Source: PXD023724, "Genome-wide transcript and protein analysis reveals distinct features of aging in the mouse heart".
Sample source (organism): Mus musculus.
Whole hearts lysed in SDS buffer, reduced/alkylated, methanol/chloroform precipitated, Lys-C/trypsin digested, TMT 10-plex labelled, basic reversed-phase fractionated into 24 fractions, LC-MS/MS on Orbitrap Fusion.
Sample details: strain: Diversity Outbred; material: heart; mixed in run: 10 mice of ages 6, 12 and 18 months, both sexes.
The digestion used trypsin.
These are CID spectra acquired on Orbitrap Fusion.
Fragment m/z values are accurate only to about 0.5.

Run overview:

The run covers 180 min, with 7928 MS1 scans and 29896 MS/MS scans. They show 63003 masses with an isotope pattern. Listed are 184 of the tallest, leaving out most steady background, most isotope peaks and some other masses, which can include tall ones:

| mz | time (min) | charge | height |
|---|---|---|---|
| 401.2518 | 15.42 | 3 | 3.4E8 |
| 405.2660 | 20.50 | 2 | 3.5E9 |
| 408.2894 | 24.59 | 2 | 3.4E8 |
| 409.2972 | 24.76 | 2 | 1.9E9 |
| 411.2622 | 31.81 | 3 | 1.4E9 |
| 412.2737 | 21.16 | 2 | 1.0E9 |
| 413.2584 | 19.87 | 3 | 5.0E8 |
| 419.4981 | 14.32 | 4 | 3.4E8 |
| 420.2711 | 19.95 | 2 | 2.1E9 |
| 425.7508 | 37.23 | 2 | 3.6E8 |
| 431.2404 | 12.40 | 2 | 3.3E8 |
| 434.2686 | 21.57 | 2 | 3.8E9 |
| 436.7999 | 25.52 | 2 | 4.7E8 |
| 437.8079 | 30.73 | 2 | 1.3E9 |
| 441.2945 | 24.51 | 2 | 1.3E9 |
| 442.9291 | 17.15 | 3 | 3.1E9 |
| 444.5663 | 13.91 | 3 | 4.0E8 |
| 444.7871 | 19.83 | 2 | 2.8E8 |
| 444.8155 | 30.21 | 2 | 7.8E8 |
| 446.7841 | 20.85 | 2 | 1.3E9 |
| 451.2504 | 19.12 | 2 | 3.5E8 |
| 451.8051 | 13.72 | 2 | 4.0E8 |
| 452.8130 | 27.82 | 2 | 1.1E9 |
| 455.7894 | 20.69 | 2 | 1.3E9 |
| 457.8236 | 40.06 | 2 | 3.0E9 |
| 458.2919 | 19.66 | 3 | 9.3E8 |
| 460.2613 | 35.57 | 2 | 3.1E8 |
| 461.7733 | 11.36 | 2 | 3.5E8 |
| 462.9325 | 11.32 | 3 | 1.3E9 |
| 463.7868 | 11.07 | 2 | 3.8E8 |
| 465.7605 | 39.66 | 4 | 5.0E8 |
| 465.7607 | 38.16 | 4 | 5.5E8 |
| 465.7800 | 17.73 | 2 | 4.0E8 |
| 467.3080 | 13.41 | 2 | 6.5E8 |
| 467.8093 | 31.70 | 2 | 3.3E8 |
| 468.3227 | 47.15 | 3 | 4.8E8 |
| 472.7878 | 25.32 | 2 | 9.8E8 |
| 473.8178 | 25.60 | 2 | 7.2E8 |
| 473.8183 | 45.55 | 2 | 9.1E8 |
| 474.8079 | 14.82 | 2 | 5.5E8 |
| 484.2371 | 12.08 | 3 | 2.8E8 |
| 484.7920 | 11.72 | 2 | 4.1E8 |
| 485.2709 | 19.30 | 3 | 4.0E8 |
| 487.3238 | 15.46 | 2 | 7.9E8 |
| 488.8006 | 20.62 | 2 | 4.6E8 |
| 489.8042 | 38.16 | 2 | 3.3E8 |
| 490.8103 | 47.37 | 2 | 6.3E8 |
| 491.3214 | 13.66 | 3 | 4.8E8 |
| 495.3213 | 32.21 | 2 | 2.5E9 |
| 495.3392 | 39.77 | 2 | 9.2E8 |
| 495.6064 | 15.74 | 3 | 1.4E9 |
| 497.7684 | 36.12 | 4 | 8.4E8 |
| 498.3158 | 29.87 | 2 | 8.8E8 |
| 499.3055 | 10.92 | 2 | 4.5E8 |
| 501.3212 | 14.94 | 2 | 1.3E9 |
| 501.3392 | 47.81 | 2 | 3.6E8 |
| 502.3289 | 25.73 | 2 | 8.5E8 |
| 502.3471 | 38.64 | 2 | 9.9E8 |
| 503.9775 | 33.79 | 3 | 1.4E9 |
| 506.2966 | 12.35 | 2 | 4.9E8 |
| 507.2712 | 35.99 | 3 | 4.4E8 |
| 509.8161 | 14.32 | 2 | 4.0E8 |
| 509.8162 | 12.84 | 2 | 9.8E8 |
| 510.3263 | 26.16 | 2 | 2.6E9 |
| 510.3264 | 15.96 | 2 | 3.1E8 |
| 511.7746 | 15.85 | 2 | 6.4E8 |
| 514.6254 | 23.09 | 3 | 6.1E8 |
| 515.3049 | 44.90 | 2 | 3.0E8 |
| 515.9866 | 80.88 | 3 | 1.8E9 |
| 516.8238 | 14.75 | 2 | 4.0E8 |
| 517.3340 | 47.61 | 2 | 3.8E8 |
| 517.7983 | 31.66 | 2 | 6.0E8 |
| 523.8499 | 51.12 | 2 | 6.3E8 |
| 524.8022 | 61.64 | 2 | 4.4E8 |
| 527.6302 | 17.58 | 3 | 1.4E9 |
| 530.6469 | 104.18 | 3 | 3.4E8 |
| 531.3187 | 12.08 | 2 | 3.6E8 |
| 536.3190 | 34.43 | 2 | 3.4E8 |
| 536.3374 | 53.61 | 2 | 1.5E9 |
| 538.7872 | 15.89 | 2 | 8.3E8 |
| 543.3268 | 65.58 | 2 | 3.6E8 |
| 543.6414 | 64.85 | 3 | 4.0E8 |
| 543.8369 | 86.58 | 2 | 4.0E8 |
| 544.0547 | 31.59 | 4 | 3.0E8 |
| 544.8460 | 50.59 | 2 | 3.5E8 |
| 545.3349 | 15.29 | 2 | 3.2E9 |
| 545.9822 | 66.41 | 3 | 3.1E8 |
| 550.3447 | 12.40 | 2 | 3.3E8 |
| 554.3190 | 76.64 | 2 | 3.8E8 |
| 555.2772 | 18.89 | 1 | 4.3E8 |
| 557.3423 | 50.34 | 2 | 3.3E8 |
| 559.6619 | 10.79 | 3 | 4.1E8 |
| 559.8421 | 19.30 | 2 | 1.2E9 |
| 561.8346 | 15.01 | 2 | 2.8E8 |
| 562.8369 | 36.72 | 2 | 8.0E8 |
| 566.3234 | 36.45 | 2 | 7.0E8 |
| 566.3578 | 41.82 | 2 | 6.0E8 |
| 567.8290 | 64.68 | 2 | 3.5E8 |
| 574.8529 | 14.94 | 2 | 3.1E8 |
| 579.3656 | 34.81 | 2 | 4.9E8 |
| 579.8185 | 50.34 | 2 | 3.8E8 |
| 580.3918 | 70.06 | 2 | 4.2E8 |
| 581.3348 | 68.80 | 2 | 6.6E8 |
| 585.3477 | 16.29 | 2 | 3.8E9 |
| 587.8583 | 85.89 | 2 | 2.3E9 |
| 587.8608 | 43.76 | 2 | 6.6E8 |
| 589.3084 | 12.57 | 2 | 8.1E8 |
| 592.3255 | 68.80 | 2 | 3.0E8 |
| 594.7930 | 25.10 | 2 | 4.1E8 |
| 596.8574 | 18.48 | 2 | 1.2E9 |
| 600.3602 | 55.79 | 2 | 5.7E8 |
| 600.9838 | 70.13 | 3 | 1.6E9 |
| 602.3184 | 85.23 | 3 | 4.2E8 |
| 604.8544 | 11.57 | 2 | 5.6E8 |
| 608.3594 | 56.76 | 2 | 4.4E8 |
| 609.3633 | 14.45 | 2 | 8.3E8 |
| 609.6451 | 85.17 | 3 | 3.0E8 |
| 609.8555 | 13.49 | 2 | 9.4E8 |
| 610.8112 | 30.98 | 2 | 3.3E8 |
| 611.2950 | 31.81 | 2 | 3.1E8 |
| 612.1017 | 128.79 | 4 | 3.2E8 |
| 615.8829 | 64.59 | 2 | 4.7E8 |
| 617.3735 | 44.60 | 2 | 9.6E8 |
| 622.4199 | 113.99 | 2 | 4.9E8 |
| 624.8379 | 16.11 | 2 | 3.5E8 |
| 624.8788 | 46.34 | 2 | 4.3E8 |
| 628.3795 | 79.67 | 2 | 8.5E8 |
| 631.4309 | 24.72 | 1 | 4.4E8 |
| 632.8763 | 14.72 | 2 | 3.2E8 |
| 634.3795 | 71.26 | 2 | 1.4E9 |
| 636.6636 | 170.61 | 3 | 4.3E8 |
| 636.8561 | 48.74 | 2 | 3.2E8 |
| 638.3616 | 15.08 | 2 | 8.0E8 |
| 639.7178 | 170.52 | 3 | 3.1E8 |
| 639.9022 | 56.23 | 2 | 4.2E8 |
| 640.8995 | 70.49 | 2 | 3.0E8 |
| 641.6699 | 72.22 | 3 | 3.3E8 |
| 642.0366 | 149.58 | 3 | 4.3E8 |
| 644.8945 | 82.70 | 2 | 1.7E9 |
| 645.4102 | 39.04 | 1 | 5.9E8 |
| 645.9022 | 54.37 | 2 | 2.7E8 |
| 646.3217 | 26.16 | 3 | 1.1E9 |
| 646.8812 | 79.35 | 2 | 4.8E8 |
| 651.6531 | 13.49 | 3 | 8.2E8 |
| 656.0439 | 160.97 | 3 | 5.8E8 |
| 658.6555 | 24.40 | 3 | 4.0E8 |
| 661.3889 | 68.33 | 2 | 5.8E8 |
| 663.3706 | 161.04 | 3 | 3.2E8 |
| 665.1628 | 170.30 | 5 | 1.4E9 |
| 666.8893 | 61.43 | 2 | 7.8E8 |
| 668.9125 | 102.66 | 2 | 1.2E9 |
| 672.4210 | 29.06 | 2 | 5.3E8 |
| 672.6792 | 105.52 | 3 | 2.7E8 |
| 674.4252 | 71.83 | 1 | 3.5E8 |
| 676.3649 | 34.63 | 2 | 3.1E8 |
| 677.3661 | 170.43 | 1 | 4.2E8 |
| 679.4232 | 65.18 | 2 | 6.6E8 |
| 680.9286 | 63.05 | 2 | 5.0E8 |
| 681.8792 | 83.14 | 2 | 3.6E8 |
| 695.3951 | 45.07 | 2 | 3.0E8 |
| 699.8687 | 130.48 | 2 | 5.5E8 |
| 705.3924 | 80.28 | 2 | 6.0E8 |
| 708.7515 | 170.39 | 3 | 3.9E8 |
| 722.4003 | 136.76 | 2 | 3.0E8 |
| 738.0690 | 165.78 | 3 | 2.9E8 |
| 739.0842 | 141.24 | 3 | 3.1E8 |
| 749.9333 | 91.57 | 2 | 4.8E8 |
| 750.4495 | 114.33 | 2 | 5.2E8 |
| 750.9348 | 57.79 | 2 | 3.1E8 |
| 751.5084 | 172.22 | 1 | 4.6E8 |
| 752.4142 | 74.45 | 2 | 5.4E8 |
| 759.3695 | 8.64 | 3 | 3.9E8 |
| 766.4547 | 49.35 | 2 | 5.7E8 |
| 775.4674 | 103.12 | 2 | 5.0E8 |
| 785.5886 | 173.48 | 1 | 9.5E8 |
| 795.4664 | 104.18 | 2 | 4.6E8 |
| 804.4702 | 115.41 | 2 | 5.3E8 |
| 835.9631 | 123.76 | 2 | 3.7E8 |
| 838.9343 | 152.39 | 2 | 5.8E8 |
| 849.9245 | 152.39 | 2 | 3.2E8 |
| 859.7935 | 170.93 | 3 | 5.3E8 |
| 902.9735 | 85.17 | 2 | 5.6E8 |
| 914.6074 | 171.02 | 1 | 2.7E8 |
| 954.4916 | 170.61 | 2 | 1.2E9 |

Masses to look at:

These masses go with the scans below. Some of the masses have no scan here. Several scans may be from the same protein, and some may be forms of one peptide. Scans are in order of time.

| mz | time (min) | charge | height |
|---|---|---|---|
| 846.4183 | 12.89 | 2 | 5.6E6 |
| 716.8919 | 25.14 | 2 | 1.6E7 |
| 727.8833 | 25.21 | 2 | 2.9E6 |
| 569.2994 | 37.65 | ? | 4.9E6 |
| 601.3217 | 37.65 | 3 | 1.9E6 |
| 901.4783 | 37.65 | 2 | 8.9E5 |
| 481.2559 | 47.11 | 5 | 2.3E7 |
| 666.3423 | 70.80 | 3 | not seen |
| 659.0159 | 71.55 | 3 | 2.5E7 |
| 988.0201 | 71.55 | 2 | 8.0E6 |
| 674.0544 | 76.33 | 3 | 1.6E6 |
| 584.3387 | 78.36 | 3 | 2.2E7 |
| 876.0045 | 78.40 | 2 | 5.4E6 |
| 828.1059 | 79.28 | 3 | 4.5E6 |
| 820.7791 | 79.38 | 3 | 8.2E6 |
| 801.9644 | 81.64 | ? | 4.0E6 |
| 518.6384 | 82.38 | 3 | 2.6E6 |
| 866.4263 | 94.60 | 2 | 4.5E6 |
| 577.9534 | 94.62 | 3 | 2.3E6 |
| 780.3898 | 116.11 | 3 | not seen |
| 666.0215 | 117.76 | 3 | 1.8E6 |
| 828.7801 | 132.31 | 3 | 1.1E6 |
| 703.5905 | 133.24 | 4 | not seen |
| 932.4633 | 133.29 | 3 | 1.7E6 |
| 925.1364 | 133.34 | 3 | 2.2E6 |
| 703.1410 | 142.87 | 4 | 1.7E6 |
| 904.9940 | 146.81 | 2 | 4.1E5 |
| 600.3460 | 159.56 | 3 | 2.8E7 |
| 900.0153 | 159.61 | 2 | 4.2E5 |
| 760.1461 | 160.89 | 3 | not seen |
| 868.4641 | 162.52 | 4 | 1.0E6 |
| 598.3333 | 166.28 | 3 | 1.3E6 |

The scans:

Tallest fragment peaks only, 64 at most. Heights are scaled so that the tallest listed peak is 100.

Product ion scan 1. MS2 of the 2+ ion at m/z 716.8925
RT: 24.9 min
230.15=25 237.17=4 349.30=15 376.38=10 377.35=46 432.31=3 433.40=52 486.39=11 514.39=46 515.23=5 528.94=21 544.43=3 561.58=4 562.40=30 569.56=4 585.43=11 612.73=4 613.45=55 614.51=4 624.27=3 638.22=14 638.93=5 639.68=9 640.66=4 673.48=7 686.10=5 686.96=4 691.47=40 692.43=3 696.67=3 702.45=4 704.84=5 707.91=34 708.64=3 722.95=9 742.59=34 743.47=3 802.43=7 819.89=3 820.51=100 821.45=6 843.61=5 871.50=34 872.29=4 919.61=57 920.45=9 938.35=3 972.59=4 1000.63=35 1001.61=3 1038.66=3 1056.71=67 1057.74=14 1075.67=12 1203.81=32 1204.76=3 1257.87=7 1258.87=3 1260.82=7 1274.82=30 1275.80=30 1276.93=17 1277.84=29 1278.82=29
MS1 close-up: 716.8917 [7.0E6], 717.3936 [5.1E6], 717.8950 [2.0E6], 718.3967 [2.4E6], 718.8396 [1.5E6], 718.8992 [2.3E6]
Call: [TMT6plex]-FHVEEEGK[TMT6plex]
Match confidence: 0.99
Annotation:
376.38  y1
433.40  y2
562.40  y3
691.47  y4
820.51  y5
919.61  y6
1056.71  y7
528.94  y7++
377.35  b1
514.39  b2
613.45  b3
742.59  b4
871.50  b5
1000.63  b6
544.43  y3-H2O
673.48  y4-H2O
802.43  y5-H2O
1038.66  y7-H2O
349.30  a1
486.39  a2
585.43  a3
843.61  a5
972.59  a6
707.91  precursor-H2O++
515.23  b2 isotope
614.51  b3 isotope
692.43  y4 isotope
743.47  b4 isotope
821.45  y5 isotope
920.45  y6 isotope
1001.61  b6 isotope
1057.74  y7 isotope

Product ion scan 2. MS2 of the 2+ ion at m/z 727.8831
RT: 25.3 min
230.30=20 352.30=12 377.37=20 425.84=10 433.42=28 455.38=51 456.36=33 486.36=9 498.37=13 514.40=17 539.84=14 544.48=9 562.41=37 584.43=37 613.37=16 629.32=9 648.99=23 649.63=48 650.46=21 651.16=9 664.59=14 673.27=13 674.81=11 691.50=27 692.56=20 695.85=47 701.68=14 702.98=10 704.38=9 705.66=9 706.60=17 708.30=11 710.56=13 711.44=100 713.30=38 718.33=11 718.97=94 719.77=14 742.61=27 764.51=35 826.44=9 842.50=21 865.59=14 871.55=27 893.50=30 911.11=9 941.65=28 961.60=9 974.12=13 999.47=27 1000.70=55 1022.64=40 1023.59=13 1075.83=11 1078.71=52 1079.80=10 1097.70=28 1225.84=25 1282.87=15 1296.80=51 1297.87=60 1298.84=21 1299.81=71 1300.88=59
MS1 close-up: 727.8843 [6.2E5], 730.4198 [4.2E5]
Compared with scan 1, this peptide measures about 21.98 Da heavier. Recurring here: scan 1's b1, b2, b3, b4, y2 and y3. Moved by the same mass: scan 1's b5 to 893.50, b6 to 1022.64, y4 to 713.30, y5 to 842.50, y6 to 941.65.
Call: [TMT6plex]-FHVEEEGK[TMT6plex] with a sodium ion in place of a proton (+21.982 Da); the site is not settled
Match confidence: 0.90
Annotation:
433.42  y2
562.41  y3
713.30  y4
842.50  y5
941.65  y6
1078.71  y7
377.37  b1
514.40  b2
613.37  b3
742.61  b4
893.50  b5
1022.64  b6
544.48  y3-H2O
486.36  a2
718.97  precursor-H2O++
1023.59  b6 isotope
1079.80  y7 isotope

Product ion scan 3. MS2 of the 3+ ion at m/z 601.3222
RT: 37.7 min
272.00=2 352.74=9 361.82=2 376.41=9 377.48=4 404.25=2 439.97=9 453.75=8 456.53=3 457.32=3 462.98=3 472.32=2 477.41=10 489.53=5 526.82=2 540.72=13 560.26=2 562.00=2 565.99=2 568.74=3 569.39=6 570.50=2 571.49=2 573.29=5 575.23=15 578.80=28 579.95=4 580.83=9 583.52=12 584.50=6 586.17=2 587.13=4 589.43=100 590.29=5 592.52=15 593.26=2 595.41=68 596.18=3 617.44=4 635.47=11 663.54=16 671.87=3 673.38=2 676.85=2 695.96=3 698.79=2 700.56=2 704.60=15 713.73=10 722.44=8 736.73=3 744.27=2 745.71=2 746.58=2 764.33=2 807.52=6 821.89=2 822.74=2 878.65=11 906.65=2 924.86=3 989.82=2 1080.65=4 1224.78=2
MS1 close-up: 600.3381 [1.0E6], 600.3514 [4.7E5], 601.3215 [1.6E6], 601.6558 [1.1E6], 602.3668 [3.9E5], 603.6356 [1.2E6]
Call: [TMT6plex]-YEITAAN[Deamidated]SSGTTK[TMT6plex]
Match confidence: 0.95
Annotation:
376.41  y1
477.41  y2
722.44  y5
462.98  y7++
807.52  b5
878.65  b6
439.97  b6++
1080.65  b8
540.72  b8++
1224.78  b10
663.54  b11++
713.73  b12++
704.60  y5-H2O
635.47  y4 or b3
595.41  precursor-H2O+++

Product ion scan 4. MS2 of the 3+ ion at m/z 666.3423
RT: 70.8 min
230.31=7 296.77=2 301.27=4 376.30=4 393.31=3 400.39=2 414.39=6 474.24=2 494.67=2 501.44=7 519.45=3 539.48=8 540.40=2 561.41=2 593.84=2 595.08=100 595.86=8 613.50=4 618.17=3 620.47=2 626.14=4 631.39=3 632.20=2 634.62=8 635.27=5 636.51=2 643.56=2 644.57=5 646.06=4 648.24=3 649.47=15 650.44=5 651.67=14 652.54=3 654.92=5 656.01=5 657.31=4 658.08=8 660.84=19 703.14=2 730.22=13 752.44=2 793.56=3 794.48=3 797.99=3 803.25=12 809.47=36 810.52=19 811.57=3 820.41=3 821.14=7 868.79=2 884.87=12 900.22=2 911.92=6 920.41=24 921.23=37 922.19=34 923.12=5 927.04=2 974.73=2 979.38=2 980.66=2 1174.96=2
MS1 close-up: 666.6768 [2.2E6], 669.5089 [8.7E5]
Call: [TMT6plex]-YTVTDLQAGEEYK[TMT6plex] plus a sodium ion in place of a proton (+21.982 Da), site not determined
Match confidence: 0.90
Annotation:
376.30  y1
539.48  y2
474.24  y6++
595.08  y8++
703.14  y10++
803.25  y12++
393.31  b1
809.47  b5
730.22  b11++
540.40  y2 isotope
810.52  b5 isotope

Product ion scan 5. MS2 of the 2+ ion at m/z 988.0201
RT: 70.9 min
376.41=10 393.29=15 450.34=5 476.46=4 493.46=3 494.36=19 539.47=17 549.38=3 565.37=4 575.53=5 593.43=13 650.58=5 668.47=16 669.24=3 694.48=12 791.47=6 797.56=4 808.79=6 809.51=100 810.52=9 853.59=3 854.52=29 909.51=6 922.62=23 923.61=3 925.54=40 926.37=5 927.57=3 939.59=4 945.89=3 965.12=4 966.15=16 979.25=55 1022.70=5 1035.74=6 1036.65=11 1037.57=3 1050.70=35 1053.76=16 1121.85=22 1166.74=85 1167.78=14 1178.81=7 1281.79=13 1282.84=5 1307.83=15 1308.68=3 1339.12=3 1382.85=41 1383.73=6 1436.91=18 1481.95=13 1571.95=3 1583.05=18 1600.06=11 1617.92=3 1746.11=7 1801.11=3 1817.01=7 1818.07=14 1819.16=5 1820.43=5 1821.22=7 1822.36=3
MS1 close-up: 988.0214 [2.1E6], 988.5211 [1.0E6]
Against scan 4, the neutral mass is about 21.98 Da lighter. The peaks in common include scan 4's b1, b5, y1 and y2.
Call: [TMT6plex]-YTVTDLQAGEEYK[TMT6plex]
Match confidence: 0.99
Annotation:
376.41  y1
539.47  y2
668.47  y3
797.56  y4
854.52  y5
925.54  y6
1053.76  y7
1166.74  y8
1281.79  y9
1382.85  y10
1481.95  y11
1583.05  y12
393.29  b1
494.36  b2
593.43  b3
694.48  b4
809.51  b5
922.62  b6
1050.70  b7
1121.85  b8
1178.81  b9
1307.83  b10
1436.91  b11
1600.06  b12
650.58  y3-H2O
1035.74  y7-H2O
1036.65  y7-NH3
476.46  b2-H2O
575.53  b3-H2O
791.47  b5-H2O
565.37  a3
1022.70  a7
1571.95  a12
979.25  precursor-H2O++
810.52  b5 isotope
923.61  b6 isotope
926.37  y6 isotope
1037.57  y7-NH3 isotope
1167.78  y8 isotope
1282.84  y9 isotope
1308.68  b10 isotope
1383.73  y10 isotope

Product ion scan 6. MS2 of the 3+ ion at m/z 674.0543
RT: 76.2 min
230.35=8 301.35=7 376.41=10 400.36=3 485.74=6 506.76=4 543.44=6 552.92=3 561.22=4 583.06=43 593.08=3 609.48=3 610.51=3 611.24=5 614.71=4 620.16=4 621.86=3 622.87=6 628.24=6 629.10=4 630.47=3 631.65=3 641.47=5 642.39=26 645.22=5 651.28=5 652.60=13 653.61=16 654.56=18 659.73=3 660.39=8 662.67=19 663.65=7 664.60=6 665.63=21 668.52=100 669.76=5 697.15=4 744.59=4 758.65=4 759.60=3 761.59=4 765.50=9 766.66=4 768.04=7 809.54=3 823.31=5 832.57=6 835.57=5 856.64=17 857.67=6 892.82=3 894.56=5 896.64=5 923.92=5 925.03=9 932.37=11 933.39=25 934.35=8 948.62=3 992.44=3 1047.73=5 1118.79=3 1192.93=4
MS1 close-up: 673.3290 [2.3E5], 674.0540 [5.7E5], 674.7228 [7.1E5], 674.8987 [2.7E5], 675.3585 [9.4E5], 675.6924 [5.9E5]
Call: [TMT6plex]-LRELDRNELFEK[TMT6plex]
Match confidence: 0.99
Annotation:
376.41  y1
652.60  y3
765.50  y4
894.56  y5
583.06  y7++
697.15  y9++
761.59  y10++
856.64  b5
758.65  b10++
610.51  b3-H2O
668.52  precursor-H2O+++
766.66  y4 isotope
857.67  b5 isotope

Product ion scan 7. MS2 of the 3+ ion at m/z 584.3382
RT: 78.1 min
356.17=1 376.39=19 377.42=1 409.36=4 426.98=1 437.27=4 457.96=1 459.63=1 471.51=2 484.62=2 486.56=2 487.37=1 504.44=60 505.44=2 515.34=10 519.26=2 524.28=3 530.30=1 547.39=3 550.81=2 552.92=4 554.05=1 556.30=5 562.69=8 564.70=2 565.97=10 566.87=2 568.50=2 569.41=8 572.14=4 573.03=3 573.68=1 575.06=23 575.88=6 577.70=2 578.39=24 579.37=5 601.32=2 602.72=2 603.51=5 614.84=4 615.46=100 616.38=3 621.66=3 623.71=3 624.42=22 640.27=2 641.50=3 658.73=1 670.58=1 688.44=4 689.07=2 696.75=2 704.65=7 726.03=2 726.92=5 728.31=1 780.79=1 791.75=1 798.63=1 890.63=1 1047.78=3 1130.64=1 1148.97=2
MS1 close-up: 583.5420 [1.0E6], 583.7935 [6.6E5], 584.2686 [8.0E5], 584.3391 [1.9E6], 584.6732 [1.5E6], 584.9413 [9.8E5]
Call: [TMT6plex]-QEAQFTLTVQK[TMT6plex]
Match confidence: 0.99
Annotation:
376.39  y1
504.44  y2
603.51  y3
704.65  y4
409.36  y5++
575.06  b8++
515.34  b7-H2O++
565.97  b8-H2O++
615.46  b9-H2O++
578.39  precursor-H2O+++
377.42  y1 isotope
505.44  y2 isotope

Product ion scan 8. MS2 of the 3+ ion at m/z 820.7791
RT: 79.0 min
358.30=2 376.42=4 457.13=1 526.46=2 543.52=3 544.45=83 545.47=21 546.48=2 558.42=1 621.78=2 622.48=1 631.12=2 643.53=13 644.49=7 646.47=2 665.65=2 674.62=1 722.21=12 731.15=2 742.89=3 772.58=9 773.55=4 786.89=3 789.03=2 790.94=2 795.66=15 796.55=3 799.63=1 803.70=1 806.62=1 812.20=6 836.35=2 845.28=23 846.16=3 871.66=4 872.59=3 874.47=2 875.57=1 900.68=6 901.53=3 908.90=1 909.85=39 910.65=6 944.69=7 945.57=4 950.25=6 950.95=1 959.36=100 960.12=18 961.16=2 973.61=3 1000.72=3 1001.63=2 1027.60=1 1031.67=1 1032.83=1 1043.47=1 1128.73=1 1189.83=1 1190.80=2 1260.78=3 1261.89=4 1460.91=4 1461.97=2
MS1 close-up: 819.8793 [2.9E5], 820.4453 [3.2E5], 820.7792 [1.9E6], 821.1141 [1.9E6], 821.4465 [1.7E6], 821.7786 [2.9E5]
Call: [TMT6plex]-ATNQGGSVSGTASLEVEVPAK[TMT6plex]
Match confidence: 0.99
Annotation:
376.42  y1
544.45  y3
643.53  y4
772.58  y5
871.66  y6
1000.72  y7
644.49  b4
944.69  b8
1031.67  b9
1260.78  b12
1460.91  b14
795.66  b15++
845.28  b16++
909.85  b17++
959.36  b18++
665.65  b13-H2O++
722.21  b14-H2O++
950.25  b18-H2O++
545.47  y3 isotope
773.55  y5 isotope
872.59  y6 isotope
945.57  b8 isotope
1001.63  y7 isotope
1461.97  b14 isotope

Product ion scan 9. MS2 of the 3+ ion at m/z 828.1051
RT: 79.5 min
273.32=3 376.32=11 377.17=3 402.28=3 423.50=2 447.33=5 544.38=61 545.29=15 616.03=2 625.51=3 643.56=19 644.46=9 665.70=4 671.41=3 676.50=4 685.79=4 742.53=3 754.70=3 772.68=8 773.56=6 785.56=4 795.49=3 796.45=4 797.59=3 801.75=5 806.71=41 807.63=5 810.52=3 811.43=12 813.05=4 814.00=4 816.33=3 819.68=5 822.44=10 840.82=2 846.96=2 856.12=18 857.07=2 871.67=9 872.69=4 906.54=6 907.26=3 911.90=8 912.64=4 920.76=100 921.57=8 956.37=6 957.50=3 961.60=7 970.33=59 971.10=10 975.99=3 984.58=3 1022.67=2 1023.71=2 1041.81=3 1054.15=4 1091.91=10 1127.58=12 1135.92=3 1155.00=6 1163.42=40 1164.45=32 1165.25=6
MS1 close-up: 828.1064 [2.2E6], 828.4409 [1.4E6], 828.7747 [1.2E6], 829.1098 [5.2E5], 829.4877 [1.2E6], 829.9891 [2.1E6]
Against scan 8, this peptide measures about 21.98 Da heavier. Recurring here: scan 8's y1, y3, y4, y5 and y6. Shifted by that mass, divided by the ion's charge: scan 8's b15++ to 806.71, b16++ to 856.12, b17++ to 920.76, b18++ to 970.33, y7 to 1022.67.
Call: [TMT6plex]-ATNQGGSVSGTASLEVEVPAK[TMT6plex] + a sodium ion in place of a proton (+21.982 Da) (site open)
Match confidence: 0.90
Annotation:
376.32  y1
447.33  y2
544.38  y3
643.56  y4
772.68  y5
871.67  y6
1022.67  y7
819.68  y14++
1091.91  y20++
402.28  b2
806.71  b15++
856.12  b16++
920.76  b17++
970.33  b18++
1054.15  b20++
625.51  y4-H2O
273.32  a1
822.44  precursor-H2O+++
377.17  y1 isotope
545.29  y3 isotope
872.69  y6 isotope

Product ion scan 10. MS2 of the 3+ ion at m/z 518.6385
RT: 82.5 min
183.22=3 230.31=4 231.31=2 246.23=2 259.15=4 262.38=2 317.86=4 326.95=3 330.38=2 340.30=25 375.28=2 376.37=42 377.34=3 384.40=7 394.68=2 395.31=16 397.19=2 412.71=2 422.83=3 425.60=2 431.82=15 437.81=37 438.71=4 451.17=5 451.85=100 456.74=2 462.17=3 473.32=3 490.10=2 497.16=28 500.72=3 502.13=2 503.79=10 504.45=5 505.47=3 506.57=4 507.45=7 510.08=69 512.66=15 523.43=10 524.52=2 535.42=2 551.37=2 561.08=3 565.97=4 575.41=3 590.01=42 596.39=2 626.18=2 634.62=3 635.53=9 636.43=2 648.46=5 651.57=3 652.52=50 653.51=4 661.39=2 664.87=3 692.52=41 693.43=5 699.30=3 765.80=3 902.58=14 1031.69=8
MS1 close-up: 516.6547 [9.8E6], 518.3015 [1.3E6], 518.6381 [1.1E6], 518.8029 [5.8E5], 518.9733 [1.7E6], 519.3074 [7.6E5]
Call: [TMT6plex]-PGPPGGPIEFK[TMT6plex]
Match confidence: 0.99
Annotation:
376.37  y1
523.43  y2
262.38  y2++
652.52  y3
326.95  y3++
431.82  y5++
384.40  b2
635.53  b5
692.52  b6
395.31  b7++
451.85  b8++
1031.69  b9
590.01  b10++
902.58  b8 or y6-NH3
512.66  precursor-H2O+++
377.34  y1 isotope
524.52  y2 isotope
636.43  b5 isotope
653.51  y3 isotope
693.43  b6 isotope

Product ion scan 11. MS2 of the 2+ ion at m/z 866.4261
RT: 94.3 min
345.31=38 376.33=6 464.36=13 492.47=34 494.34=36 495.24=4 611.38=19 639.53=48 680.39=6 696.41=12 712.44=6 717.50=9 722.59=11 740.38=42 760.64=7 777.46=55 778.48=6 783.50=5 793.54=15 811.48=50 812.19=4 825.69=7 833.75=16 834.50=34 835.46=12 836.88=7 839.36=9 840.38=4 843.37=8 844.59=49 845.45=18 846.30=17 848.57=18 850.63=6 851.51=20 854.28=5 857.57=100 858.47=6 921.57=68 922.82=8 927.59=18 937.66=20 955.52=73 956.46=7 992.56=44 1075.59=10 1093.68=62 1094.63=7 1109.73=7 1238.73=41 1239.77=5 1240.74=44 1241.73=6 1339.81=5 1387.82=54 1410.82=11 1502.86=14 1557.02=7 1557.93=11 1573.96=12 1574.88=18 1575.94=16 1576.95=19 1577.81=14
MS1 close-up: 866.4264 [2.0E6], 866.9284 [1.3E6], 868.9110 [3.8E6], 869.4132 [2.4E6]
Call: [TMT6plex]-DFFTAGSPGETAFR
Match confidence: 0.99
Annotation:
494.34  y4
680.39  y6
777.46  y7
921.57  y9
992.56  y10
1093.68  y11
1240.74  y12
1387.82  y13
345.31  b1
492.47  b2
639.53  b3
740.38  b4
811.48  b5
955.52  b7
1109.73  b9
1238.73  b10
1339.81  b11
1410.82  b12
1557.93  b13
376.33  y3-NH3
1075.59  y11-H2O
722.59  b4-H2O
793.54  b5-H2O
850.63  b6-H2O
851.51  b6-NH3
937.66  b7-H2O
464.36  a2
611.38  a3
712.44  a4
783.50  a5
927.59  a7
857.57  precursor-H2O++
495.24  y4 isotope
778.48  y7 isotope
956.46  b7 isotope
1094.63  y11 isotope
1239.77  b10 isotope
1241.73  y12 isotope

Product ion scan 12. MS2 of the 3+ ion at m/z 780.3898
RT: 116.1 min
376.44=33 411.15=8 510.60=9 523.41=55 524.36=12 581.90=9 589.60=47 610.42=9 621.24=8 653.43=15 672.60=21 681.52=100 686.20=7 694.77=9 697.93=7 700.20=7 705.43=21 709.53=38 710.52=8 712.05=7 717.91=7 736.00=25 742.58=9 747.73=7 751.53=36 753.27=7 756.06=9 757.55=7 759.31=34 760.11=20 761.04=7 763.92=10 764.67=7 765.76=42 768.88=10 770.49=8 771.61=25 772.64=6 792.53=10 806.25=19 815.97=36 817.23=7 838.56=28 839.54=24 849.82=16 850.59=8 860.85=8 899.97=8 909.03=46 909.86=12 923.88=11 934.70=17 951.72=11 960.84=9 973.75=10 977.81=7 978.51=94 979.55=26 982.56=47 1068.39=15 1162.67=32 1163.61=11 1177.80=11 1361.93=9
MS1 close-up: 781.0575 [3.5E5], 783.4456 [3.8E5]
Call: [TMT6plex]-SC[Carbamidomethyl]EVSGEPSPEIEWFK[TMT6plex]
Match confidence: 0.99
Annotation:
376.44  y1
523.41  y2
709.53  y3
838.56  y4
951.72  y5
1177.80  y7
589.60  y7++
1361.93  y9
681.52  y9++
705.43  b4
792.53  b5
978.51  b7
1162.67  b9
581.90  b9++
694.77  b11++
751.53  b12++
815.97  b13++
909.03  b14++
982.56  b15++
934.70  y5-NH3
672.60  y9-H2O++
742.58  b12-H2O++
899.97  b14-H2O++
973.75  b15-H2O++
524.36  y2 isotope
710.52  y3 isotope
979.55  b7 isotope
1163.61  b9 isotope

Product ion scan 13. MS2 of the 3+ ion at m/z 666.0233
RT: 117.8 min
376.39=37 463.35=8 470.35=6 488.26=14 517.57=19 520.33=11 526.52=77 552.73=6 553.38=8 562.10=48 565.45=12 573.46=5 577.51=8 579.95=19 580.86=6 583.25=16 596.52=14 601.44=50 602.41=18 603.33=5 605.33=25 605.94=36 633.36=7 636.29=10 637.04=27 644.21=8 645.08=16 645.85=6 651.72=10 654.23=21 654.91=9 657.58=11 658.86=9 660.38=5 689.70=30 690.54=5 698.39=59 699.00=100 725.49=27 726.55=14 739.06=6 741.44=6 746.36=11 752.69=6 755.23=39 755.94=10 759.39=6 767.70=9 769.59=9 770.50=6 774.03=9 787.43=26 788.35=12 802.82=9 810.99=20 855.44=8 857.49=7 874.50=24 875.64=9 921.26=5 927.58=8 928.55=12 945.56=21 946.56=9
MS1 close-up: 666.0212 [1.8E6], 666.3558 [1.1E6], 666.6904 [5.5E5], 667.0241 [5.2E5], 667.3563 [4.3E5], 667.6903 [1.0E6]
Call: STVSLIWSAPVYDGGSK[TMT6plex]
Match confidence: 0.99
Annotation:
376.39  y1
463.35  y2
520.33  y3
577.51  y4
855.44  y6
526.52  y8++
562.10  y9++
605.33  y10++
698.39  y11++
755.23  y12++
488.26  b5
601.44  b6
787.43  b7
874.50  b8
945.56  b9
739.06  b14++
767.70  b15++
810.99  b16++
470.35  b5-H2O
602.41  b6 isotope
788.35  b7 isotope
875.64  b8 isotope
946.56  b9 isotope

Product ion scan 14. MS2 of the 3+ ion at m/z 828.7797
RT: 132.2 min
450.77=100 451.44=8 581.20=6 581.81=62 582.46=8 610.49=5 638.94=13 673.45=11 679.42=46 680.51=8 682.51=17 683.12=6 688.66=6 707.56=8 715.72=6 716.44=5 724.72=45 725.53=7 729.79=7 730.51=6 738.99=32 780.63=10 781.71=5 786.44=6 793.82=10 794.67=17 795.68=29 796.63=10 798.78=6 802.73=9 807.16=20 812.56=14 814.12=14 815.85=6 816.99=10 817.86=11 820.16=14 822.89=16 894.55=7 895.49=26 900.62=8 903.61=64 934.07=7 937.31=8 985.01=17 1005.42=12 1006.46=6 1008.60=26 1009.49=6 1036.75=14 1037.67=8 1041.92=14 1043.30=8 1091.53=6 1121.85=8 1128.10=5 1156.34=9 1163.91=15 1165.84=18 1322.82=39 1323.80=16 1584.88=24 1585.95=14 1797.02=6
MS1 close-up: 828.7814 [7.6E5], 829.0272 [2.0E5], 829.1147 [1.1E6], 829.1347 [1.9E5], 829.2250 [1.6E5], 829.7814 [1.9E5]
Call: [TMT6plex]-TK[TMT6plex]PDFDGGSIITDYLVER
Match confidence: 0.99
Annotation:
679.42  y5
794.67  y6
895.49  y7
1008.60  y8
1121.85  y9
1322.82  y12
1584.88  y14
1797.02  y16
688.66  b2
900.62  b4
450.77  b4++
581.81  b6++
610.49  b7++
638.94  b8++
682.51  b9++
738.99  b10++
795.68  b11++
903.61  b13++
985.01  b14++
1041.92  b15++
673.45  b9-H2O++
786.44  b11-H2O++
894.55  b13-H2O++
822.89  precursor-H2O+++
680.51  y5 isotope
1009.49  y8 isotope
1323.80  y12 isotope
1585.95  y14 isotope

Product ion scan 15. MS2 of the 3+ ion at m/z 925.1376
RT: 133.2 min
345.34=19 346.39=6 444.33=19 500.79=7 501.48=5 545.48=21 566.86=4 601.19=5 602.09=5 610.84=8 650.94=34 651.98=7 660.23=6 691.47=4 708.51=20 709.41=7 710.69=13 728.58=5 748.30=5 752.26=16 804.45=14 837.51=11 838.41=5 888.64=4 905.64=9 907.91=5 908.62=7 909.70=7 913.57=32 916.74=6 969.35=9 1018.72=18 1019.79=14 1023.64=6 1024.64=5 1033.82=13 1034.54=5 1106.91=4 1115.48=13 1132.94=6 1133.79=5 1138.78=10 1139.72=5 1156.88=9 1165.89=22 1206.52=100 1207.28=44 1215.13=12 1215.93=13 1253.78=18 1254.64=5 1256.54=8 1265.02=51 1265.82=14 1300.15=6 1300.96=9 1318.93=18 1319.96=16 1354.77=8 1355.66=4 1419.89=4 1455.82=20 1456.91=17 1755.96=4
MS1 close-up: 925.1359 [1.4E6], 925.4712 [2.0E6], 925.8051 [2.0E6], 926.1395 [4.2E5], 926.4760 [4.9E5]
Call: [TMT6plex]-GLYQLTINSVTTDDDAEYTVVAR
Match confidence: 0.99
Annotation:
345.34  y3
444.33  y4
545.48  y5
708.51  y6
837.51  y7
908.62  y8
1023.64  y9
1138.78  y10
1253.78  y11
1354.77  y12
1455.82  y13
728.58  y13++
1755.96  y16
804.45  b5
905.64  b6
1018.72  b7
1132.94  b8
1318.93  b10
1419.89  b11
710.69  b11++
969.35  b16++
1033.82  b17++
1115.48  b18++
1165.89  b19++
1215.13  b20++
1265.02  b21++
1300.15  b22++
888.64  b6-NH3
752.26  b12-H2O++
1156.88  b19-H2O++
1206.52  b20-H2O++
709.41  y6 isotope
838.41  y7 isotope
1019.79  b7 isotope
1133.79  b8 isotope
1139.72  y10 isotope
1254.64  y11 isotope
1319.96  b10 isotope
1355.66  y12 isotope
1456.91  y13 isotope

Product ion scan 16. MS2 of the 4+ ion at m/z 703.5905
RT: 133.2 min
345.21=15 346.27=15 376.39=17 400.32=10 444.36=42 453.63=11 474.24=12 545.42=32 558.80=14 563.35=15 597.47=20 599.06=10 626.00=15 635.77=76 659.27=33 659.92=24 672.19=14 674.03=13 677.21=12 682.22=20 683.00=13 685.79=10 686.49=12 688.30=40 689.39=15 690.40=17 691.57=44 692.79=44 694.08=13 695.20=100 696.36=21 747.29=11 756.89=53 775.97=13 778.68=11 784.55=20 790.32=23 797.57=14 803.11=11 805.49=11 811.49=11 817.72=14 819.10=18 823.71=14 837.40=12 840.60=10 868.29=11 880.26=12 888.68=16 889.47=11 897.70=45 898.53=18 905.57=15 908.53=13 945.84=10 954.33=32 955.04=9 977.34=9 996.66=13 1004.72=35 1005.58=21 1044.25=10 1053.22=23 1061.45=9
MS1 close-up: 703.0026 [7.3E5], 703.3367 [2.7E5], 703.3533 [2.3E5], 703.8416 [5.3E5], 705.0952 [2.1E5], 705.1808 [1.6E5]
Compared with scan 15, this peptide measures about 37.94 Da heavier. Recurring here: scan 15's b6, y3, y4, y5, y7 and y8. Shifted by that mass, divided by the ion's charge: that scan's y9 to 1061.45, y13++ to 747.29.
Call: [TMT6plex]-GLYQLTINSVTTDDDAEYTVVAR, carrying a calcium ion in place of two protons (+37.947 Da) at an undetermined site
Match confidence: 0.90
Annotation:
345.21  y3
444.36  y4
545.42  y5
837.40  y7
908.53  y8
1061.45  y9
747.29  y13++
840.60  y15++
897.70  y16++
954.33  y17++
1004.72  y18++
400.32  b2
563.35  b3
691.57  b4
905.57  b6

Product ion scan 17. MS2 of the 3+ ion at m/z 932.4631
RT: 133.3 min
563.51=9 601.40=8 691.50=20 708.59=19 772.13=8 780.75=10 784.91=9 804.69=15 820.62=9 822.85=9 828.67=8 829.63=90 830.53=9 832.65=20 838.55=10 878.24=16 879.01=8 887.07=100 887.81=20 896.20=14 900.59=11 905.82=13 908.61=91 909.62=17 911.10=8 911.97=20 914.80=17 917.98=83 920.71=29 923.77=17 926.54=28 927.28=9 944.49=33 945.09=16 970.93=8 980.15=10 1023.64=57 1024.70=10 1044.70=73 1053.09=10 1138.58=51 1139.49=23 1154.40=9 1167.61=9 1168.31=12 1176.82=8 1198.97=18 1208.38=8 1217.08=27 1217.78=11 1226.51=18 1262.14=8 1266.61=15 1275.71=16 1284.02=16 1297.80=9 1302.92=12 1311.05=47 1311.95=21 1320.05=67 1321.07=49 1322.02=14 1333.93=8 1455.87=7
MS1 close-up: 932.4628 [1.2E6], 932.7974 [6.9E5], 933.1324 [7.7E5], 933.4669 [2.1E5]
Relative to scan 15, this peptide measures about 21.98 Da heavier. Shared peaks include that scan's b5, y6, y8, y9 and y10. Shifted by that mass, divided by the ion's charge: that scan's b16++ to 980.15, b17++ to 1044.70, b19++ to 1176.82, b20++ to 1226.51, b22++ to 1311.05.
Call: [TMT6plex]-GLYQLTINSVTTDDDAEYTVVAR plus a sodium ion in place of a proton (+21.982 Da), site not determined
Match confidence: 0.90
Annotation:
708.59  y6
908.61  y8
1023.64  y9
1138.58  y10
832.65  y15++
1053.09  y19++
1198.97  y21++
563.51  b3
691.50  b4
804.69  b5
829.63  b13++
887.07  b14++
944.49  b15++
980.15  b16++
1044.70  b17++
1176.82  b19++
1226.51  b20++
1311.05  b22++
878.24  b14-H2O++
970.93  b16-H2O++
1167.61  b19-H2O++
820.62  b13-H2O++ or y7-NH3
1275.71  y11 or b21++
926.54  precursor-H2O+++
909.62  y8 isotope
1024.70  y9 isotope
1139.49  y10 isotope

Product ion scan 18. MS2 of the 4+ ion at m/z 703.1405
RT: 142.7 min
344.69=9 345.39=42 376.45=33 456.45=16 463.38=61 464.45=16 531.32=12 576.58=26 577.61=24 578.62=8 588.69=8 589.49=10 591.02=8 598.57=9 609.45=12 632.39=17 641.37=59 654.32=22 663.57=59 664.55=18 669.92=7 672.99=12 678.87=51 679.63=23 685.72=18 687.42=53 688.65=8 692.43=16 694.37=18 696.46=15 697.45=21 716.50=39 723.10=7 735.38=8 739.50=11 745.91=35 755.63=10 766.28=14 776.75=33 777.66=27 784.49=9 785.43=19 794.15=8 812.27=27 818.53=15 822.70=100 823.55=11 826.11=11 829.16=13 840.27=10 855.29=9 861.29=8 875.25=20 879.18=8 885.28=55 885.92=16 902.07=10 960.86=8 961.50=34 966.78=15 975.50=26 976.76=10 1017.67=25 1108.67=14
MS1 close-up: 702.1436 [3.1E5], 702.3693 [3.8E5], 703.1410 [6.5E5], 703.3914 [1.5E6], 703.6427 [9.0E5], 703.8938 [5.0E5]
Call: [TMT6plex]-DPFDK[TMT6plex]PSQPGELEILSISK[TMT6plex] plus a sodium ion in place of a proton (+21.982 Da), site not determined
Match confidence: 0.90
Annotation:
376.45  y1
463.38  y2
576.58  y3
663.57  y4
776.75  y5
875.25  y14++
822.70  y18+++
345.39  b1
589.49  b3
829.16  b11++
885.92  b12++
1017.67  b14++
755.63  b10-H2O++
464.45  y2 isotope
664.55  y4 isotope

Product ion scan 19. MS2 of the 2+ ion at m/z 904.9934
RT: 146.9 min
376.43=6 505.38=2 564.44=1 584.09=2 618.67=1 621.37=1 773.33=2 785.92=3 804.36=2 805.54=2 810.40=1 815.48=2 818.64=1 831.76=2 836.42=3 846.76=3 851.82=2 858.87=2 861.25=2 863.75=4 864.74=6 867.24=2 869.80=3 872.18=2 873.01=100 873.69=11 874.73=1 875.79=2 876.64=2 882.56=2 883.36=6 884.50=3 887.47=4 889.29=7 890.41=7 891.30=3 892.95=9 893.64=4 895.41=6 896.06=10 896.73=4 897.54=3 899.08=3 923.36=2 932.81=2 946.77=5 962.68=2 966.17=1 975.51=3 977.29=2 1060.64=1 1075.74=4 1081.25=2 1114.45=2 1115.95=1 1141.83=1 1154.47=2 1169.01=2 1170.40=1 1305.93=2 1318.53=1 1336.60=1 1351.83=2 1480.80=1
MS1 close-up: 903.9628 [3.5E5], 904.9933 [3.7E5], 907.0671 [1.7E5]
Call: [TMT6plex]-VEM[Oxidation]EIVNMLEK[TMT6plex]
Match confidence: 0.90
Annotation:
376.43  y1
863.75  y5
962.68  y6
1075.74  y7
946.77  b6
846.76  y5-NH3
896.06  precursor-H2O++

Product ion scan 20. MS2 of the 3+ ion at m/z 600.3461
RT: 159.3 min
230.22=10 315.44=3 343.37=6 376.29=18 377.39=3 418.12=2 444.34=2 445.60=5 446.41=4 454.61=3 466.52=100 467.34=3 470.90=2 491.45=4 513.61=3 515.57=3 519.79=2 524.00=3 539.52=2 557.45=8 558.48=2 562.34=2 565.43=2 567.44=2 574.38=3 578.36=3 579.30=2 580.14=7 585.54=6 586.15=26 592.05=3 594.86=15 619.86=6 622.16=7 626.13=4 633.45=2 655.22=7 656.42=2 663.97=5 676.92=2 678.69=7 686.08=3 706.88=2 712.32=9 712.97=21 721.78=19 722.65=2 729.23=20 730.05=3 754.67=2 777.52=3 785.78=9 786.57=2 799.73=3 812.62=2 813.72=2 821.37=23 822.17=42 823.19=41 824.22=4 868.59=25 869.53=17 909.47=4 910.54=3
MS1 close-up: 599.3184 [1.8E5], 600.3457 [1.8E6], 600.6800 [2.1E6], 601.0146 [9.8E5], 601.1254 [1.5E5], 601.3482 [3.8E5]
Call: [TMT6plex]-ITLPVDFVTADK[TMT6plex] plus a sodium ion in place of a proton (+21.982 Da), site not determined
Match confidence: 0.90
Annotation:
376.29  y1
466.52  y6++
524.00  y7++
729.23  y11++
444.34  b2
557.45  b3
868.59  b6
712.32  b11++
377.39  y1 isotope
558.48  b3 isotope
869.53  b6 isotope

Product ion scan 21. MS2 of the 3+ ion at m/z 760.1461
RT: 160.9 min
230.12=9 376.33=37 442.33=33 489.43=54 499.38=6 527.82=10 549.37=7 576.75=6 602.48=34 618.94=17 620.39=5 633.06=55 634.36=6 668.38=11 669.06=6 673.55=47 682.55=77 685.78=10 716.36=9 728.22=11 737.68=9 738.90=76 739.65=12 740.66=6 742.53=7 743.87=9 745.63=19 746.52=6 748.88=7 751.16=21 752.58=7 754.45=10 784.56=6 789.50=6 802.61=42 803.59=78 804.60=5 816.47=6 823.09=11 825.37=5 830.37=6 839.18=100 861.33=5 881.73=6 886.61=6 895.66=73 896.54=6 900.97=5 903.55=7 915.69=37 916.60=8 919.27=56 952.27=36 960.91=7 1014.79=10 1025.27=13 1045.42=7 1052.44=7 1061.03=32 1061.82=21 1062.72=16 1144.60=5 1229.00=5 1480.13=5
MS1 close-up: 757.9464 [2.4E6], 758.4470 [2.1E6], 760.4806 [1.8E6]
Call: [TMT6plex]-PDK[TMT6plex]PTGPIVIEALLK[TMT6plex]
Match confidence: 0.99
Annotation:
376.33  y1
489.43  y2
602.48  y3
673.55  y4
802.61  y5
915.69  y6
1014.79  y7
1480.13  y12
919.27  y13++
442.33  b2
527.82  b6++
633.06  b8++
682.55  b9++
738.90  b10++
803.59  b11++
839.18  b12++
895.66  b13++
952.27  b14++
784.56  y5-H2O
886.61  b13-H2O++
754.45  precursor-H2O+++
916.60  y6 isotope

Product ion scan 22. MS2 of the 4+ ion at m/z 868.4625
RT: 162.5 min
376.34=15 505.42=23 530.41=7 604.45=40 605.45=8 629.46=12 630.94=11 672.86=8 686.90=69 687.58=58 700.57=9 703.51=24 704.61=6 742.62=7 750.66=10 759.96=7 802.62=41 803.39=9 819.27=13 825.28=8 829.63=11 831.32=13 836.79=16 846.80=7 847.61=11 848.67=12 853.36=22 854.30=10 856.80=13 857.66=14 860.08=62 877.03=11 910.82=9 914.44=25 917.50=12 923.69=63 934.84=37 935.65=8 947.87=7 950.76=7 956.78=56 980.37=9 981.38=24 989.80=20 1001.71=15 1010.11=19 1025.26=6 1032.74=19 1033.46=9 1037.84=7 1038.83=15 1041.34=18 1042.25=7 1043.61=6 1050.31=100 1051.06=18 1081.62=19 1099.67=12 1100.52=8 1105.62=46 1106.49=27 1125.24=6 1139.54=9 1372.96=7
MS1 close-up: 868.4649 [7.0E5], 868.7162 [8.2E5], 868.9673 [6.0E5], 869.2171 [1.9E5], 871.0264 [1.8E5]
Call: no confident match

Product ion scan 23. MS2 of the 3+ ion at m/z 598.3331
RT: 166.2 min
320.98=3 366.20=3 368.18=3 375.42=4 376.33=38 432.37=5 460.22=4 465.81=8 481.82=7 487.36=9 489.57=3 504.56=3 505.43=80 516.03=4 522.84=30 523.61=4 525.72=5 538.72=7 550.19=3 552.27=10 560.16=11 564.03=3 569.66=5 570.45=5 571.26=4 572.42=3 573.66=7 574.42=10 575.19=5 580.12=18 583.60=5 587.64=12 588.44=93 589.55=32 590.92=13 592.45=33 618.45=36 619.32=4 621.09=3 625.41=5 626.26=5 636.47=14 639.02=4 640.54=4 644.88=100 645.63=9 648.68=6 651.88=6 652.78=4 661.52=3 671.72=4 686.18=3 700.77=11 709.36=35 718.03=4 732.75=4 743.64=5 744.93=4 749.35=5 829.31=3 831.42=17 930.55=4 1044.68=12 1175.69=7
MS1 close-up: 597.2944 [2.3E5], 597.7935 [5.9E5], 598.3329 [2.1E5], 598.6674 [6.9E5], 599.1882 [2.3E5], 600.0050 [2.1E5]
Call: [TMT6plex]-VEMEIVNMLEK[TMT6plex]
Match confidence: 0.99
Annotation:
376.33  y1
505.43  y2
618.45  y3
432.37  y5++
481.82  y6++
831.42  b5
930.55  b6
465.81  b6++
1044.68  b7
522.84  b7++
1175.69  b8
588.44  b8++
644.88  b9++
709.36  b10++
487.36  y2-H2O
592.45  precursor-H2O+++
619.32  y3 isotope

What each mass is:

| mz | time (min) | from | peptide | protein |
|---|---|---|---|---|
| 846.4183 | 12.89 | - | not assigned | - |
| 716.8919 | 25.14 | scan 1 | [TMT6plex]-FHVEEEGK[TMT6plex] | Pgk1 (or a close relative) |
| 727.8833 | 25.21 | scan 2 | [TMT6plex]-FHVEEEGK[TMT6plex] with a sodium ion in place of a proton (+21.982 Da); the site is not settled | Pgk1 (or a close relative) |
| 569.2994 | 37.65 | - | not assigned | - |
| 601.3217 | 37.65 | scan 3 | [TMT6plex]-YEITAAN[Deamidated]SSGTTK[TMT6plex] | Ttn |
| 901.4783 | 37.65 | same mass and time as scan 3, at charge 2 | [TMT6plex]-YEITAAN[Deamidated]SSGTTK[TMT6plex] | Ttn |
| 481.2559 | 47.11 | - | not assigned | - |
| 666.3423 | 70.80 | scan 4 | [TMT6plex]-YTVTDLQAGEEYK[TMT6plex] with a sodium ion in place of a proton (+21.982 Da) (unlocalised) | Ttn |
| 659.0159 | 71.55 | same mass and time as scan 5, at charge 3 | [TMT6plex]-YTVTDLQAGEEYK[TMT6plex] | Ttn |
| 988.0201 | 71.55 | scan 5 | [TMT6plex]-YTVTDLQAGEEYK[TMT6plex] | Ttn |
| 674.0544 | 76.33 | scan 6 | [TMT6plex]-LRELDRNELFEK[TMT6plex] | Opa1 |
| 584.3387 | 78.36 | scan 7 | [TMT6plex]-QEAQFTLTVQK[TMT6plex] | Ttn |
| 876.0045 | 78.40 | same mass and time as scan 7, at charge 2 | [TMT6plex]-QEAQFTLTVQK[TMT6plex] | Ttn |
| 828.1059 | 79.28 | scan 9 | [TMT6plex]-ATNQGGSVSGTASLEVEVPAK[TMT6plex] + a sodium ion in place of a proton (+21.982 Da) (site open) | Ttn |
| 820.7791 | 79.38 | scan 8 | [TMT6plex]-ATNQGGSVSGTASLEVEVPAK[TMT6plex] | Ttn |
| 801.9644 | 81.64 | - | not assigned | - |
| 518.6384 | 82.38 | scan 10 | [TMT6plex]-PGPPGGPIEFK[TMT6plex] | Ttn |
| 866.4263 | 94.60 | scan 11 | [TMT6plex]-DFFTAGSPGETAFR | Opa1 |
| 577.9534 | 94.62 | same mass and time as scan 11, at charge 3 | [TMT6plex]-DFFTAGSPGETAFR | Opa1 |
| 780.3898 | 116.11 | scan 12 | [TMT6plex]-SC[Carbamidomethyl]EVSGEPSPEIEWFK[TMT6plex] | Ttn |
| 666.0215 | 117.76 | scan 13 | STVSLIWSAPVYDGGSK[TMT6plex] | Ttn |
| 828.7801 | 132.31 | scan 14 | [TMT6plex]-TK[TMT6plex]PDFDGGSIITDYLVER | Ttn |
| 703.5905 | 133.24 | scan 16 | [TMT6plex]-GLYQLTINSVTTDDDAEYTVVAR with a calcium ion in place of two protons (+37.947 Da); the site is not settled | Ttn |
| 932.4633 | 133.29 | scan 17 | [TMT6plex]-GLYQLTINSVTTDDDAEYTVVAR + a sodium ion in place of a proton (+21.982 Da) (site open) | Ttn |
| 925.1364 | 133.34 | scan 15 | [TMT6plex]-GLYQLTINSVTTDDDAEYTVVAR | Ttn |
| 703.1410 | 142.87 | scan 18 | [TMT6plex]-DPFDK[TMT6plex]PSQPGELEILSISK[TMT6plex] with a sodium ion in place of a proton (+21.982 Da) (unlocalised) | Ttn |
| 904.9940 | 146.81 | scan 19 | [TMT6plex]-VEM[Oxidation]EIVNMLEK[TMT6plex] | Tmod1 |
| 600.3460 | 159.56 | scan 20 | [TMT6plex]-ITLPVDFVTADK[TMT6plex] plus a sodium ion in place of a proton (+21.982 Da), site not determined | Pgk1 |
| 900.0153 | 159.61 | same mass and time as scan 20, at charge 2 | [TMT6plex]-ITLPVDFVTADK[TMT6plex] with a sodium ion in place of a proton (+21.982 Da); the site is not settled | Pgk1 |
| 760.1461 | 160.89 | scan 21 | [TMT6plex]-PDK[TMT6plex]PTGPIVIEALLK[TMT6plex] | Ttn |
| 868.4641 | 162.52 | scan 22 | not assigned | - |
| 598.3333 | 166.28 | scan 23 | [TMT6plex]-VEMEIVNMLEK[TMT6plex] | Tmod1 |

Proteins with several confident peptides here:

- Scans 1, 2 and 20: 2 peptides of Phosphoglycerate kinase 1 (Pgk1, P09411). These scans cover residues 124-131 and 280-291 of its 417 residues. 1 of the peptides could also come from a close relative.
- Scans 3, 4, 5, 7, 8, 9, 10, 12, 13, 14, 15, 16, 17, 18 and 21: 11 peptides of Titin (Ttn, A2ASS6). These scans cover residues 28336-28348, 28755-28765, 29273-29290, 30102-30114, 30742-30758, 32215-32233, 32512-32526, 32793-32813, 33534-33556, 34431-34441 and 34943-34958 of its 35213 residues.
- Scans 6 and 11: 2 peptides of Dynamin-like GTPase OPA1, mitochondrial (Opa1, P58281). These scans cover residues 181-194 and 585-596 of its 960 residues.